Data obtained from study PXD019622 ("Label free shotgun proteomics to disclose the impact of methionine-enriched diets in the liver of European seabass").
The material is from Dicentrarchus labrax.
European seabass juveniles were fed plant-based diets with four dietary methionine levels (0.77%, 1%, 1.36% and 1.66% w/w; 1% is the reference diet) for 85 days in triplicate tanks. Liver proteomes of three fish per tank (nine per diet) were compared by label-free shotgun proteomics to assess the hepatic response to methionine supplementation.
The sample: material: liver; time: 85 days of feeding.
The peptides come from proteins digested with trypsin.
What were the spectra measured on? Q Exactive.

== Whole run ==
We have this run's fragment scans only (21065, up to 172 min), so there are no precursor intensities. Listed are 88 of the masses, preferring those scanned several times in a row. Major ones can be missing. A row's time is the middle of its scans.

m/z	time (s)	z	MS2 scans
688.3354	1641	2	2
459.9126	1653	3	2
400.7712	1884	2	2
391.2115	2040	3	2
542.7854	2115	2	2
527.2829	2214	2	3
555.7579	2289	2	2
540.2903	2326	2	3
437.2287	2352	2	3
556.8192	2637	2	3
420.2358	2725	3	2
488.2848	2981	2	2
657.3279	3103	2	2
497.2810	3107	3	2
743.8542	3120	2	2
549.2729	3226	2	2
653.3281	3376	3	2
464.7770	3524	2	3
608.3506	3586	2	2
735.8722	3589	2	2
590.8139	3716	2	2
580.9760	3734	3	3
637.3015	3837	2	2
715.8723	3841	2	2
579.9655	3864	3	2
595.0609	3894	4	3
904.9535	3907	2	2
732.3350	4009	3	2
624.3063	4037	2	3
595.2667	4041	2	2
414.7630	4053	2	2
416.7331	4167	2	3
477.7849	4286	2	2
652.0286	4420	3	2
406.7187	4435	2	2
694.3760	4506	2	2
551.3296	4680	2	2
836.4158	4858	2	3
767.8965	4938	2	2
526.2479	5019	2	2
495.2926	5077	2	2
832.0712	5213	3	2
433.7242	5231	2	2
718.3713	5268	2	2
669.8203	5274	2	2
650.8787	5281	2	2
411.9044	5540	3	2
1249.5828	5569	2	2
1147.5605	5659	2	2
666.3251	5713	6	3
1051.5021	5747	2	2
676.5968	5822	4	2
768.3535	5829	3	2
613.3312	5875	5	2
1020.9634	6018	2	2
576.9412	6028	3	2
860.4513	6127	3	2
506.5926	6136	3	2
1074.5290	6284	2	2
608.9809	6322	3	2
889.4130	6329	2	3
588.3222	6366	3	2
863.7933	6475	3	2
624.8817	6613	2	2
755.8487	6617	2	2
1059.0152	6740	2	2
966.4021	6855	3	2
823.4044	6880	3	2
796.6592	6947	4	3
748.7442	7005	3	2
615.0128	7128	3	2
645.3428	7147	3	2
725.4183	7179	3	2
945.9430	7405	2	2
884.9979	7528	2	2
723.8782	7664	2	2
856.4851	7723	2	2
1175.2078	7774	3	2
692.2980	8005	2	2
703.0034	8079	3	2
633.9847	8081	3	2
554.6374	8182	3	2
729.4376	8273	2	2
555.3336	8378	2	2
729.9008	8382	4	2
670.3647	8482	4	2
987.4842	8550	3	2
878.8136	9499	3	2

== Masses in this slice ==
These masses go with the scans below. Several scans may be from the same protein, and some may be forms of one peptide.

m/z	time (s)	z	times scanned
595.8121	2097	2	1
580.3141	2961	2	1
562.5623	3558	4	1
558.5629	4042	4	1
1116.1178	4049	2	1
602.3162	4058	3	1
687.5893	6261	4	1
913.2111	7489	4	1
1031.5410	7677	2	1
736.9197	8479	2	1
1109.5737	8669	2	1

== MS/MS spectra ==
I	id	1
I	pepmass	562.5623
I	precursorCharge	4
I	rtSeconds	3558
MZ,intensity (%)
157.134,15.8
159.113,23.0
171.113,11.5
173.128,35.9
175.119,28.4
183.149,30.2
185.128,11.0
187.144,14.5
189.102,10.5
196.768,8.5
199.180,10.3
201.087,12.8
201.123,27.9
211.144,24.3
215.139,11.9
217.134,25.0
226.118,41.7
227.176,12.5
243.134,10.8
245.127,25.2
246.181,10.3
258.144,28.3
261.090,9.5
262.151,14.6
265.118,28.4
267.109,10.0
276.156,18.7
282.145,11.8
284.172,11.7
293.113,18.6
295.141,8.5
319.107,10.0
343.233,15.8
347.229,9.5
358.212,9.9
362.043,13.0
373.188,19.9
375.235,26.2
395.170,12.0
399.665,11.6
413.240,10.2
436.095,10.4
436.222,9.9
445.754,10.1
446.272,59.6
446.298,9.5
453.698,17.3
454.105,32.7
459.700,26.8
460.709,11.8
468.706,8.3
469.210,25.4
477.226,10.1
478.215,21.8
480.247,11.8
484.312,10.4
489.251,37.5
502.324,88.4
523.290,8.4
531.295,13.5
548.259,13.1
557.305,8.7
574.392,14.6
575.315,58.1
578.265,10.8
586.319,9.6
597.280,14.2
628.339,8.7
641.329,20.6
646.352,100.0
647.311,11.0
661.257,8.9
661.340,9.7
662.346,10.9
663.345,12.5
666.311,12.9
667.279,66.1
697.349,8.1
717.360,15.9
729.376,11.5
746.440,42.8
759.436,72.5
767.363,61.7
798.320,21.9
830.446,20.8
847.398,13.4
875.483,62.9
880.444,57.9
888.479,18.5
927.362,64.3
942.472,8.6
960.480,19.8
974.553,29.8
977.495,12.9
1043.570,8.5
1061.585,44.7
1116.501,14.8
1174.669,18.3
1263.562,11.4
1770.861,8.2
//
Match: IGNM[Oxidation]TKPTTIISVEGDKVTVK (almost certain)
Protein: Cellular retinoic acid-binding protein 1 (A0A8C4EBW9)
Labelled peaks:
b2 171.113
y4-17(2+) 215.139
y2 246.181
y3 347.229
y4 446.298
y10(2+) 531.295
y5 574.392
b12-18(2+) 628.339
b6 661.340
y7 746.440
y8 875.483
b9-18 942.472
b9 960.480
y9 974.553
y10-18 1043.570
y10 1061.585
y11 1174.669

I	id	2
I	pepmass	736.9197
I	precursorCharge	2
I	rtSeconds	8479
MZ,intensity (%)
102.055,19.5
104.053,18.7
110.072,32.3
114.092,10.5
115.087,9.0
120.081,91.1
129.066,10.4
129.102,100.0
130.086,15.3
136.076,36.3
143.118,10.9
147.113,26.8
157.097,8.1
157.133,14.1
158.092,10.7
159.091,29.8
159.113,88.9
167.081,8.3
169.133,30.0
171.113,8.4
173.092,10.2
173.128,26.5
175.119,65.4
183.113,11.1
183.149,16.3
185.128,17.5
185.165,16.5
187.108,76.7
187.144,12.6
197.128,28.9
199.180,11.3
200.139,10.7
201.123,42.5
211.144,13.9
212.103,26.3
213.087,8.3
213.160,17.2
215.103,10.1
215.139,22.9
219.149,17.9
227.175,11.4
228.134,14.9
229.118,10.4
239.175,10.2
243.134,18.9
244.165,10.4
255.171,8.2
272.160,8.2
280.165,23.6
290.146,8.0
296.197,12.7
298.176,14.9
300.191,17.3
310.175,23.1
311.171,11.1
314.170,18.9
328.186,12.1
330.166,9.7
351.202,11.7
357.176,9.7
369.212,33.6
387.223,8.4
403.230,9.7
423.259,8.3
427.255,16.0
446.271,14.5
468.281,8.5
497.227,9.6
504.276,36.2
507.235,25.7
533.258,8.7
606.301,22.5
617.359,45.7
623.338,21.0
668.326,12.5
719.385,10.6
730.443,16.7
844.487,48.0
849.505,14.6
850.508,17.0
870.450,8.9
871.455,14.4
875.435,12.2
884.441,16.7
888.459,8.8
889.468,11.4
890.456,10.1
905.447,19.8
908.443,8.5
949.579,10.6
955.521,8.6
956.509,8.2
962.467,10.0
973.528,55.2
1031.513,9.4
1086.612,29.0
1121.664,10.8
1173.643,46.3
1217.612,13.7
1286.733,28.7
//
Match: SVLSLENILTLDR (almost certain)
Protein: Kinesin family member 13Ba (kif13ba, A0A8C4HNN5)
Labelled peaks:
immonium E 102.055
y1-17 158.092
a2 159.113
y1 175.119
b2 187.108
y2 290.146
b3 300.191
internal SLE 330.166
internal LEN 357.176
b4-18 369.212
b4 387.223
y3 403.230
y4 504.276
y5 617.359
y6 730.443
y7 844.487
y8-18 955.521
y8-17 956.509
y8 973.528
y9 1086.612
y10 1173.643
y11 1286.733

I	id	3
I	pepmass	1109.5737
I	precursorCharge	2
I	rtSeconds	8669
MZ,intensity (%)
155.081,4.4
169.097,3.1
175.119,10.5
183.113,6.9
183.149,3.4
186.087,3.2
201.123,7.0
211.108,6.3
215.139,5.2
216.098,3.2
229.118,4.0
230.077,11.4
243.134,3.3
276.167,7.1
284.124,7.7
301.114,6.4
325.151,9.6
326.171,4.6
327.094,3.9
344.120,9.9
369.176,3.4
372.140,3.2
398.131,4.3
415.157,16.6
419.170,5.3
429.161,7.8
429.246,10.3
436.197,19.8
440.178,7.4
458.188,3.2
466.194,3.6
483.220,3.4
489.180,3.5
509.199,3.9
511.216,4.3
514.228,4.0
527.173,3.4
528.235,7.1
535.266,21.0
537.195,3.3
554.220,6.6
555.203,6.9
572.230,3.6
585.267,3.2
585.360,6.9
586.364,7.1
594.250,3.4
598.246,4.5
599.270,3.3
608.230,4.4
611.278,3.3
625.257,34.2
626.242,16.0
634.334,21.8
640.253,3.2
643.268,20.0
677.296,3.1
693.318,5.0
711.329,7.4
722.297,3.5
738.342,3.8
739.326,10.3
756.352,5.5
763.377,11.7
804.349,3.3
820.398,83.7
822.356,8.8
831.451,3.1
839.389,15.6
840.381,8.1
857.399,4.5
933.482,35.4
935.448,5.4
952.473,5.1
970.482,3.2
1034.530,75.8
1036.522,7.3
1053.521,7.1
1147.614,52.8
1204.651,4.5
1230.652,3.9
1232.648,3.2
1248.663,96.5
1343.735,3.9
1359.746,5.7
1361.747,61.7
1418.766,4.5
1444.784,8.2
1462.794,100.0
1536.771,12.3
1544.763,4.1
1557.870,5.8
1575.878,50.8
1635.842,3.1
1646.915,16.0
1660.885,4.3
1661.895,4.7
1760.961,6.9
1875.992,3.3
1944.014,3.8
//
Match: EVNDNALTLTLTIGEVVC[Carbamidomethyl]TR (almost certain)
Protein: Cellular retinoic acid-binding protein 1 (A0A8C4EBW9)
Labelled peaks:
y1 175.119
internal NA 186.087
a2 201.123
b2-18 211.108
internal LT 215.139
b2 229.118
internal ND 230.077
y2 276.167
internal DNA 301.114
b3-18 325.151
internal NDN 344.120
internal NDNA 415.157
y3-17 419.170
y3 436.197
b4-18 440.178
b4 458.188
y4 535.266
b5-18 554.220
b5-17 555.203
b5 572.230
b6-18 625.257
b6-17 626.242
y5 634.334
b6 643.268
b7-18 738.342
b7-17 739.326
b7 756.352
y6 763.377
y7 820.398
b8-18 839.389
b8-17 840.381
b8 857.399
y8 933.482
b9-18 952.473
b9 970.482
y9 1034.530
b10-18 1053.521
y10 1147.614
y11-18 1230.652
y11 1248.663
y12-18 1343.735
y12 1361.747
y13-18 1444.784
y13 1462.794
y14-18 1557.870
y14 1575.878
y15 1646.915
y16 1760.961
y17 1875.992

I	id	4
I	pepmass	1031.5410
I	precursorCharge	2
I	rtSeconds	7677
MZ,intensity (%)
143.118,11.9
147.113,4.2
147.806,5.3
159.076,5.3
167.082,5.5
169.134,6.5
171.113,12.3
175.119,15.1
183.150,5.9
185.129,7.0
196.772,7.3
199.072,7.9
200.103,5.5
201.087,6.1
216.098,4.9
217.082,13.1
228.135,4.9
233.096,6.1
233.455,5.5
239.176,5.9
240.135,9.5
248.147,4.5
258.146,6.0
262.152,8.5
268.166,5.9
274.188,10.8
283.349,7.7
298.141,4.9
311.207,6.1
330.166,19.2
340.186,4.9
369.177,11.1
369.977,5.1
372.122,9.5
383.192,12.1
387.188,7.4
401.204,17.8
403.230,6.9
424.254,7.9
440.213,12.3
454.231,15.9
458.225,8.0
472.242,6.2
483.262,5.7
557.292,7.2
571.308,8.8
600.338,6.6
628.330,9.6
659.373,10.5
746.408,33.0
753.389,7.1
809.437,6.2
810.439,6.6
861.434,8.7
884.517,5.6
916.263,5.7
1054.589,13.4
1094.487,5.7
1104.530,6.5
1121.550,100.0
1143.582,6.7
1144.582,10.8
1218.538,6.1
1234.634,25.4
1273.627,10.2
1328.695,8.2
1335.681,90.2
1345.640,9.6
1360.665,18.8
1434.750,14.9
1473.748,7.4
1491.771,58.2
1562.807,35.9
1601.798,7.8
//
Match: AVSELAGVTLPYDTLEEVR (almost certain)
Protein: NADH-ubiquinone oxidoreductase 75 kDa subunit, mitochondrial (A0A8C4P134)
Labelled peaks:
a2 143.118
b2 171.113
y1 175.119
internal LA 185.129
internal SE-18 199.072
internal SE 217.082
internal AGV 228.135
b3-18 240.135
b3 258.146
y2 274.188
internal SEL 330.166
b4-18 369.177
b4 387.188
internal SELA 401.204
y3 403.230
b6 571.308
a7 600.338
b7 628.330
y6 746.408
b9-18 810.439
y7 861.434
y9-17 1104.530
y9 1121.550
y10 1234.634
y11 1335.681
y12 1434.750
y13-18 1473.748
y13 1491.771
y14 1562.807

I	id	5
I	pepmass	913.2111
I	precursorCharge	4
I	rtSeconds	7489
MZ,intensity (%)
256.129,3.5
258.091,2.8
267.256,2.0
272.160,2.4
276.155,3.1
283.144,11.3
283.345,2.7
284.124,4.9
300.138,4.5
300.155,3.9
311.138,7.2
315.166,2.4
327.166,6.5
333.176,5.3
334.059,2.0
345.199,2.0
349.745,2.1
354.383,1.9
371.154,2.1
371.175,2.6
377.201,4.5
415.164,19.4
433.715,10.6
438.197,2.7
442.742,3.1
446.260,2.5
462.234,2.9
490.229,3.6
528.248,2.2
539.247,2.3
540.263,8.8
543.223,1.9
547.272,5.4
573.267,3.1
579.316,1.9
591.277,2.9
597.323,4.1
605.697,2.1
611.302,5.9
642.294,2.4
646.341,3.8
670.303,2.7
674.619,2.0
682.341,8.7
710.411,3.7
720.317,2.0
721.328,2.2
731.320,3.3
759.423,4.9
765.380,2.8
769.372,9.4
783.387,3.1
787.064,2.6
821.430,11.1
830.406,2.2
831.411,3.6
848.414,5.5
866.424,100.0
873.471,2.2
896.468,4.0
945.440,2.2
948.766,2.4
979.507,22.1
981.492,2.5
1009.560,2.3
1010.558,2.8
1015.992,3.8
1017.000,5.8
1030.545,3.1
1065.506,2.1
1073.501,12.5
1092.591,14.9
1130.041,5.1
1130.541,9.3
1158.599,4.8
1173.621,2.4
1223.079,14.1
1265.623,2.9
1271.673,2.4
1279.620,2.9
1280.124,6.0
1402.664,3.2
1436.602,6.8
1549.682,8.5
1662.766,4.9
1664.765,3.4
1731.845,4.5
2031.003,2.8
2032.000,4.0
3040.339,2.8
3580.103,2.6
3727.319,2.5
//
Match: ADLPEGSLIIYQGHHGDVGAPMADIILPSAAYTEK (almost certain)
Protein: NADH-ubiquinone oxidoreductase 75 kDa subunit, mitochondrial (A0A8C4P134)
Labelled peaks:
internal PSA 256.129
a3 272.160
y2 276.155
internal PEG 284.124
internal APM 300.138
b3 300.155
internal PSAA 327.166
internal PEGS 371.154
internal APMA 371.175
y3 377.201
internal PMAD 415.164
y8(2+) 433.715
internal IYQG 462.234
internal PSAAY 490.229
internal PMADI 528.248
y4 540.263
internal PSAAYT 591.277
internal PEGSLI 597.323
y5 611.302
b7 670.303
y6 682.341
b8-18 765.380
y7 769.372
b8 783.387
y8-18 848.414
y8 866.424
b9 896.468
y9 979.507
y19(2+) 981.492
b10 1009.560
b10 M+1 1010.558
b20(2+) 1015.992
y10 1092.591
b22(2+) 1130.041
b22(2+) M+1 1130.541
b24(2+) 1223.079
b25(2+) 1279.620
b25(2+) M+1 1280.124
b20 2031.003
b20 M+1 2032.000

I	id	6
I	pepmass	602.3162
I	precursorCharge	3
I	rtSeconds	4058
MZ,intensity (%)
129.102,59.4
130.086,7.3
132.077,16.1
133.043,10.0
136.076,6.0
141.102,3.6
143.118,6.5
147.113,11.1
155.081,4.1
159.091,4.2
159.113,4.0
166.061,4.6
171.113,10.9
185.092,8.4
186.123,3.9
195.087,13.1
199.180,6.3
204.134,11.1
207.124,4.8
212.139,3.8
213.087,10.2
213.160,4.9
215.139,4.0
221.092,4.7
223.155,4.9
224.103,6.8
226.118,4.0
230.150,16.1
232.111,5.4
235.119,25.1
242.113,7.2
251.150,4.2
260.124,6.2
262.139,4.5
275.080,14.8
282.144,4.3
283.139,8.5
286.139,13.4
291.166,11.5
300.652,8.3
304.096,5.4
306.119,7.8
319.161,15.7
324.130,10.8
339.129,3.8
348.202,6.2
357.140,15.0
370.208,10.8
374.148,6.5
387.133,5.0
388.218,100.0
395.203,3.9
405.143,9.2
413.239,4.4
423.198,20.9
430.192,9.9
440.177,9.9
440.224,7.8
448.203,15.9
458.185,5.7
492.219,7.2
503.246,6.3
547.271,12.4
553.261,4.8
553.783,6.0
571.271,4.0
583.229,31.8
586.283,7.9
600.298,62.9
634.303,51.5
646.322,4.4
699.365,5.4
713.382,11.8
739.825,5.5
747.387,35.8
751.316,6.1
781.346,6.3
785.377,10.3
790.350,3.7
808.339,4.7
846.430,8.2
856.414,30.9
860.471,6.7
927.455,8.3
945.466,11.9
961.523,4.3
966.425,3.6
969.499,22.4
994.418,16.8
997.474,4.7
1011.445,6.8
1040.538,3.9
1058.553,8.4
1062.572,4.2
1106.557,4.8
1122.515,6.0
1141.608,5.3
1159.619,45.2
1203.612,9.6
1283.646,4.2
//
Match: IGN[Deamidated]MTKPTTIISVEGDK (almost certain)
Protein: Cellular retinoic acid-binding protein 1 (A0A8C4EBW9)
Labelled peaks:
y1-18 129.102
y1-17 130.086
a2 143.118
y1 147.113
b2 171.113
y2 262.139
b3 286.139
internal GN[Deamidated]M 304.096
y3 319.161
internal GN[Deamidated]MT 405.143
internal PTTI 413.239
y4-18 430.192
y4 448.203
y5 547.271
y6 634.303
b6 646.322
y7 747.387
y16(2+) 846.430
y8 860.471
b9-18 927.455
b9 945.466
y9 961.523
b10-18 1040.538
b10 1058.553
y10 1062.572
y11-18 1141.608
y11 1159.619

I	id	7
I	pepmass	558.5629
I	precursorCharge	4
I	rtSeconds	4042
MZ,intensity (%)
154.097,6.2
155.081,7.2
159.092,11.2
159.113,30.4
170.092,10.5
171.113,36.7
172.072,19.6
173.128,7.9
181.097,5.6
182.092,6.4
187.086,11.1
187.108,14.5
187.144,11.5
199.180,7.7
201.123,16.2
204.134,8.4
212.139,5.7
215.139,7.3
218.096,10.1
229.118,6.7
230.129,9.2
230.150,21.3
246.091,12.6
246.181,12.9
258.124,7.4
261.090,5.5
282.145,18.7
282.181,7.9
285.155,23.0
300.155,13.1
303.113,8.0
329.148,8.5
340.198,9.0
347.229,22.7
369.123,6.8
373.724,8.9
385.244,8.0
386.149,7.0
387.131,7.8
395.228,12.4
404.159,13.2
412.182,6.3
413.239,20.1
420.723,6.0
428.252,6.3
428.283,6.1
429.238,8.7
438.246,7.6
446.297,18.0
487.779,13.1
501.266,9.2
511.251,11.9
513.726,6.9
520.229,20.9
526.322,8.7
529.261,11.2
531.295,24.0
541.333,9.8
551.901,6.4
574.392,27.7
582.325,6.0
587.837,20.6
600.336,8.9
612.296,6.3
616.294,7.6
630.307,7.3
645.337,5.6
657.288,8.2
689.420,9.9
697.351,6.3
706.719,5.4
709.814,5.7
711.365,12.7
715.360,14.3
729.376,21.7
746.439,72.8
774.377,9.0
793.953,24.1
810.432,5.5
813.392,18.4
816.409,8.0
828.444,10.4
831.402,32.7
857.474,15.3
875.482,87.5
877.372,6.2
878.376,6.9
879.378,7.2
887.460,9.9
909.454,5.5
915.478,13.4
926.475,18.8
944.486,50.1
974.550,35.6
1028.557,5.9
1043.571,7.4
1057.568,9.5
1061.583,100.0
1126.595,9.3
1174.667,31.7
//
Compared with scan 1, the neutral mass is about 16.00 Da lighter. Recurring here: scan 1's y4, y5, y7, y8, y9, y10, y10(2+) and y11. Moved by the same mass: scan 1's b6 to 645.337, b9 to 944.486.
Match: IGNMTKPTTIISVEGDKVTVK (almost certain)
Protein: Cellular retinoic acid-binding protein 1 (A0A8C4EBW9)
Labelled peaks:
internal SV-28 159.113
b2 171.113
internal GN 172.072
internal IS-28 173.128
internal SV 187.108
internal IS 201.123
internal TK-18 212.139
y4-17(2+) 215.139
internal NM-28 218.096
internal VE 229.118
internal TK 230.150
internal NM 246.091
y2 246.181
internal PTT-18 282.145
b3 285.155
internal PTT 300.155
internal GNM 303.113
y3 347.229
y7(2+) 373.724
internal GNMT 404.159
internal PTTI 413.239
internal TKPT 428.252
y4-18 428.283
y8-18(2+) 429.238
y8(2+) 438.246
y4 446.297
y9(2+) 487.779
internal PTTII 526.322
y10(2+) 531.295
y5 574.392
y11(2+) 587.837
b6 645.337
y6 689.420
y20(3+) 706.719
y7 746.439
y15(2+) 793.953
y8-18 857.474
y8 875.482
b9-18 926.475
b9 944.486
y9 974.550
y10-18 1043.571
b10 1057.568
y10 1061.583
y11 1174.667

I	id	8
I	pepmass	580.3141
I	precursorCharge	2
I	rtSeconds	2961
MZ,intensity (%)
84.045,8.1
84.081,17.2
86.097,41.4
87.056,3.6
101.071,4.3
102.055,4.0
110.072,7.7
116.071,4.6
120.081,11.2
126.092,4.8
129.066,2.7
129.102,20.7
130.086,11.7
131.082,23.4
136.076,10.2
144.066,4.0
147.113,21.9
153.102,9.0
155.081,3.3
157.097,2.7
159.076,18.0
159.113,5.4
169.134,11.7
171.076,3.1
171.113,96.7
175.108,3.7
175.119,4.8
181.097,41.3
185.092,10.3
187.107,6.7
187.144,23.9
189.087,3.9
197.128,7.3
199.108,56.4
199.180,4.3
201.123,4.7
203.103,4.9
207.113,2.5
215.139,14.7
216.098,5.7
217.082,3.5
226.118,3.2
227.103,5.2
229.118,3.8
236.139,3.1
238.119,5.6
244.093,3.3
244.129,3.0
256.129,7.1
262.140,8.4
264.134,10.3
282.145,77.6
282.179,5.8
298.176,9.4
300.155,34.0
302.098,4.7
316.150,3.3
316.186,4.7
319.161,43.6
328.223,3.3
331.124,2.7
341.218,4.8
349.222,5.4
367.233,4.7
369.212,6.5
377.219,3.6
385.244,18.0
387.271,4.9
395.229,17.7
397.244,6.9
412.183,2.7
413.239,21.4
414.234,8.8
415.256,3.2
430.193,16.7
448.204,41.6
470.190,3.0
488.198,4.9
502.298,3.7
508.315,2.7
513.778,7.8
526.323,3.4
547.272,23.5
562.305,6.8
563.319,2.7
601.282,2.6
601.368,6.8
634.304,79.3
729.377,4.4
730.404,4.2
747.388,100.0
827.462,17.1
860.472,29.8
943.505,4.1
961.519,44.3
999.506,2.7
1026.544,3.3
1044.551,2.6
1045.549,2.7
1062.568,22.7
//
Compared with scan 6, the neutral mass is about 645.31 Da lighter. The peaks in common include scan 6's y3, y4, y5, y6, y7, y8, y9 and y10. Moved by the same mass: that scan's b9 to 300.155 (b3 here), b10 to 413.239 (b4 here).
Match: PTTIISVEGDK (almost certain)
Protein: Cellular retinoic acid-binding protein 1 (A0A8C4EBW9)
Labelled peaks:
immonium E-18 84.045
immonium K-17 84.081
immonium L/I 86.097
immonium E 102.055
y1-18 129.102
y1-17 130.086
y1 147.113
internal SV-28 159.113
a2 171.113
internal TT-28 175.108
b2-18 181.097
internal TT-18 185.092
internal SV 187.107
internal TI-28 187.144
internal TI-18 197.128
b2 199.108
internal IS 201.123
internal TT 203.103
internal TI 215.139
internal VE 229.118
y2-18 244.129
y2 262.140
b3-18 282.145
internal TTI-18 298.176
b3 300.155
internal EGD 302.098
internal SVE 316.150
internal TTI 316.186
y3 319.161
internal TII 328.223
a4 385.244
b4-18 395.229
b4 413.239
internal TIIS 415.256
y4-18 430.193
y4 448.204
b5-18 508.315
b5 526.323
y5 547.272
y6 634.304
y7-18 729.377
y7 747.388
y8 860.472
y9-18 943.505
y9 961.519
y10-18 1044.551
y10-17 1045.549
y10 1062.568

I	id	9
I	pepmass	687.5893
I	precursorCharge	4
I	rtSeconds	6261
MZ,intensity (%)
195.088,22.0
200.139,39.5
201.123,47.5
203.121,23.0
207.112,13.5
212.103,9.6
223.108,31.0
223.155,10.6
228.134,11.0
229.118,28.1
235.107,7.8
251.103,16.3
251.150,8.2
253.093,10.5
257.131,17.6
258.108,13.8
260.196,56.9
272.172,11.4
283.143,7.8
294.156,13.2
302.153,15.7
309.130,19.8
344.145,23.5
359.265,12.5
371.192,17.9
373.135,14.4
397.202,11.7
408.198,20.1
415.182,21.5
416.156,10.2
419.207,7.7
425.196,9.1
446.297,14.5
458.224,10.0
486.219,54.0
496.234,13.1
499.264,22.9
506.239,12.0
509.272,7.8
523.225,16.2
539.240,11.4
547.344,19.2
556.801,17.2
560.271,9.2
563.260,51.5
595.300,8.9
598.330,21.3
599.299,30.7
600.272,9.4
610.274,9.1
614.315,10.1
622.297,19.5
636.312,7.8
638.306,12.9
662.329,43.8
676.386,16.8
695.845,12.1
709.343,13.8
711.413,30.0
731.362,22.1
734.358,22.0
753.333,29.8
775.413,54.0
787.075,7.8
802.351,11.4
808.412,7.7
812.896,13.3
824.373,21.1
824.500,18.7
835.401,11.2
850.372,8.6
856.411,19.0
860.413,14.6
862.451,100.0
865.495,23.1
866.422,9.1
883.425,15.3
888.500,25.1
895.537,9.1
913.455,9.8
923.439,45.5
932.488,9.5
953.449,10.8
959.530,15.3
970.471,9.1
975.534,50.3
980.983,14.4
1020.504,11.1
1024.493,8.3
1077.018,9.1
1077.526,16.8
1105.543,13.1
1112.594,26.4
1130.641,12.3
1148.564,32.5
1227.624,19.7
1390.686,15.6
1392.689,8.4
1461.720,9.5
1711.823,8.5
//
Match: VAMVGHNVDLSYAYDHLGEETSVLK (almost certain)
Protein: NADH-ubiquinone oxidoreductase 75 kDa subunit, mitochondrial (A0A8C4P134)
Labelled peaks:
y2 260.196
internal VGH 294.156
b3 302.153
internal GHN 309.130
y3 359.265
internal VGHN 408.198
internal YDH 416.156
internal MVGH 425.196
y4 446.297
y5 547.344
y10(2+) 556.801
b6 595.300
y11(2+) 614.315
y6 676.386
y12(2+) 695.845
b7 709.343
y13(2+) 731.362
b8 808.412
y14(2+) 812.896
y15(2+) 856.411
y8 862.451
y24(3+) 883.425
b9 923.439
y17(2+) 970.471
y9 975.534
y19(2+) 1077.018
y19(2+) M+1 1077.526
b11-18 1105.543
y10 1112.594
y11 1227.624
y12 1390.686
y13 1461.720
y15 1711.823

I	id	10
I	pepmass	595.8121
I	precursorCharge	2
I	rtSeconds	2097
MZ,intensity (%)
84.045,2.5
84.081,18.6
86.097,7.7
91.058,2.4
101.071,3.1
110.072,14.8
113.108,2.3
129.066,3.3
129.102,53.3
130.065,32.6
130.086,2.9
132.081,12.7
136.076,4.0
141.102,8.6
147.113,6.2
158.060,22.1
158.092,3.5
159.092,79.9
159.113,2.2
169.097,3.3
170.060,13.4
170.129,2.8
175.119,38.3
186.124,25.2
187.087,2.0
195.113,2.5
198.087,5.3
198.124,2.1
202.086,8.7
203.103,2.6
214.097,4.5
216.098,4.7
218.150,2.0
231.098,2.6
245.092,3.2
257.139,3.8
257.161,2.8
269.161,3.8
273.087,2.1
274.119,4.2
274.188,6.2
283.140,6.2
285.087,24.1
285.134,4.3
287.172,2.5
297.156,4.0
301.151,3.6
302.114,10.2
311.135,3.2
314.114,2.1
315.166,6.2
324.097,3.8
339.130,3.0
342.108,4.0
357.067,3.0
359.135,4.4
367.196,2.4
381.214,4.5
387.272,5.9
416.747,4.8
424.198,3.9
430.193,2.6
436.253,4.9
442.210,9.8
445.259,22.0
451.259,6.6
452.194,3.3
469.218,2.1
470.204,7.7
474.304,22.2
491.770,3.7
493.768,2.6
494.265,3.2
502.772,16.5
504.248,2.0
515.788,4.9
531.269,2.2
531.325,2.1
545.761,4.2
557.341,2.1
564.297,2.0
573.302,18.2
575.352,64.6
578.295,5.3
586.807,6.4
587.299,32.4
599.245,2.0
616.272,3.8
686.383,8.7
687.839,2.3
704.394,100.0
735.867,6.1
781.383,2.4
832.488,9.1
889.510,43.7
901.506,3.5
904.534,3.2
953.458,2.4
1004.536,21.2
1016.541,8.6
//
Match: WDGKETSLVR (almost certain)
Protein: Cellular retinoic acid-binding protein 1 (A0A8C4EBW9)
Labelled peaks:
immonium E-18 84.045
immonium K-17 84.081
immonium L/I 86.097
y1-17 158.092
immonium W 159.092
y1 175.119
internal GK 186.124
internal ET-28 203.103
internal ET 231.098
y2-17 257.161
a2 274.119
y2 274.188
internal GKE-18 297.156
internal DGK 301.151
b2 302.114
internal GKE 315.166
b3 359.135
y3 387.272
y7(2+) 416.747
internal DGKE 430.193
y8-18(2+) 436.253
y8(2+) 445.259
b4-18 469.218
b4-17 470.204
y4 474.304
y9-18(2+) 493.768
y9-18(2+) M+1 494.265
y9(2+) 502.772
y5-18 557.341
y5 575.352
precursor-18(2+) 586.807
precursor-17(2+) 587.299
b5-17 599.245
b5 616.272
y6-18 686.383
y6 704.394
y7 832.488
y8 889.510
y9 1004.536

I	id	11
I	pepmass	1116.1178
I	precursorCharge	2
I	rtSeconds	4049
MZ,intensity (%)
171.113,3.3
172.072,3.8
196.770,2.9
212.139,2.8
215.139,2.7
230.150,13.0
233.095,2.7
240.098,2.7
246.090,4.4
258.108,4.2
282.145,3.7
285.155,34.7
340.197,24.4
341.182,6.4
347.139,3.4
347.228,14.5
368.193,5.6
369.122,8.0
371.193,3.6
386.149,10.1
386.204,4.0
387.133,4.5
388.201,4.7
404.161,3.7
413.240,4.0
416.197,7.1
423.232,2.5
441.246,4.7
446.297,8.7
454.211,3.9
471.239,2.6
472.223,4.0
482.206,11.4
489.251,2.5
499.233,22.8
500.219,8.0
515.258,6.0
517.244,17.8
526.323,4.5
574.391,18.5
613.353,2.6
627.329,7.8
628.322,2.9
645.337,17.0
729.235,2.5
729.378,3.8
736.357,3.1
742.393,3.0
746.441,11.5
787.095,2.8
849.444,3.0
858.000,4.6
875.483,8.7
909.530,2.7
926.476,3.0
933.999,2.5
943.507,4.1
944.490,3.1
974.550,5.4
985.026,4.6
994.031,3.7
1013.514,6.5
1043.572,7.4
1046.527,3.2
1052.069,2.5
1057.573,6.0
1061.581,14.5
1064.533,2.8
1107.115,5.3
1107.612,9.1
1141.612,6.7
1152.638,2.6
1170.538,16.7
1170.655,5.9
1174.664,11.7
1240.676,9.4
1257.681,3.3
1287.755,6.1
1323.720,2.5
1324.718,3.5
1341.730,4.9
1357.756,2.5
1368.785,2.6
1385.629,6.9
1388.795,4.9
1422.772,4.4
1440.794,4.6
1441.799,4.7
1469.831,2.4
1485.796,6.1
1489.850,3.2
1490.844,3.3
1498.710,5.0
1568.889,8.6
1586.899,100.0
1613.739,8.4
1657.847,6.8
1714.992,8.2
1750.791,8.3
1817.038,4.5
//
The same neutral mass as scan 7, at another charge and at about the same time. Shared peaks include that scan's y3, y4, y5, y7, y8, y9, y10 and y11.
Match: IGNMTKPTTIISVEGDKVTVK (almost certain)
Protein: Cellular retinoic acid-binding protein 1 (A0A8C4EBW9)
Labelled peaks:
b2 171.113
internal GN 172.072
internal TK-18 212.139
internal TI 215.139
internal TK 230.150
internal MT 233.095
internal NM 246.090
b3 285.155
internal NMT 347.139
y3 347.228
a4 388.201
internal GNMT 404.161
internal PTTI 413.240
b4 416.197
y4 446.297
a5 489.251
b5-18 499.233
b5-17 500.219
b5 517.244
internal PTTII 526.323
y5 574.391
internal PTTIIS 613.353
b6-18 627.329
b6 645.337
b7 742.393
y7 746.441
y16(2+) 858.000
y8 875.483
b9-18 926.476
b18-18(2+) 933.999
b9 944.490
y9 974.550
b19-17(2+) 985.026
y10-18 1043.572
b10 1057.573
y10 1061.581
precursor-18(2+) 1107.115
precursor-17(2+) 1107.612
b11-18 1152.638
b11 1170.655
y11 1174.664
b12 1257.681
y12 1287.755
y13 1388.795
b14 1485.796
y14 1489.850
y14 M+1 1490.844
y15-18 1568.889
y15 1586.899
b16 1657.847
y16 1714.992

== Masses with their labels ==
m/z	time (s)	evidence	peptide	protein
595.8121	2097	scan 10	WDGKETSLVR	Cellular retinoic acid-binding protein 1 (A0A8C4EBW9)
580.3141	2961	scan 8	PTTIISVEGDK	Cellular retinoic acid-binding protein 1 (A0A8C4EBW9)
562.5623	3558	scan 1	IGNM[Oxidation]TKPTTIISVEGDKVTVK	Cellular retinoic acid-binding protein 1 (A0A8C4EBW9)
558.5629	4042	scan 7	IGNMTKPTTIISVEGDKVTVK	Cellular retinoic acid-binding protein 1 (A0A8C4EBW9)
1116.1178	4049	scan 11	IGNMTKPTTIISVEGDKVTVK	Cellular retinoic acid-binding protein 1 (A0A8C4EBW9)
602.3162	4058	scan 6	IGN[Deamidated]MTKPTTIISVEGDK	Cellular retinoic acid-binding protein 1 (A0A8C4EBW9)
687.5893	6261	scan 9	VAMVGHNVDLSYAYDHLGEETSVLK	NADH-ubiquinone oxidoreductase 75 kDa subunit, mitochondrial (A0A8C4P134)
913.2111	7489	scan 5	ADLPEGSLIIYQGHHGDVGAPMADIILPSAAYTEK	NADH-ubiquinone oxidoreductase 75 kDa subunit, mitochondrial (A0A8C4P134)
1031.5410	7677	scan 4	AVSELAGVTLPYDTLEEVR	NADH-ubiquinone oxidoreductase 75 kDa subunit, mitochondrial (A0A8C4P134)
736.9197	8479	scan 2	SVLSLENILTLDR	kif13ba
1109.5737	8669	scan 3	EVNDNALTLTLTIGEVVC[Carbamidomethyl]TR	Cellular retinoic acid-binding protein 1 (A0A8C4EBW9)

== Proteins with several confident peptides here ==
- Scans 1, 3, 6, 7, 8, 10 and 11: 5 peptides of Cellular retinoic acid-binding protein 1 (A0A8C4EBW9). These scans cover residues 91-111 and 156-185 of its 191 residues.
- Scans 4, 5 and 9: 3 peptides of NADH-ubiquinone oxidoreductase 75 kDa subunit, mitochondrial (A0A8C4P134). These scans cover residues 446-470, 576-610 and 643-661 of its 745 residues.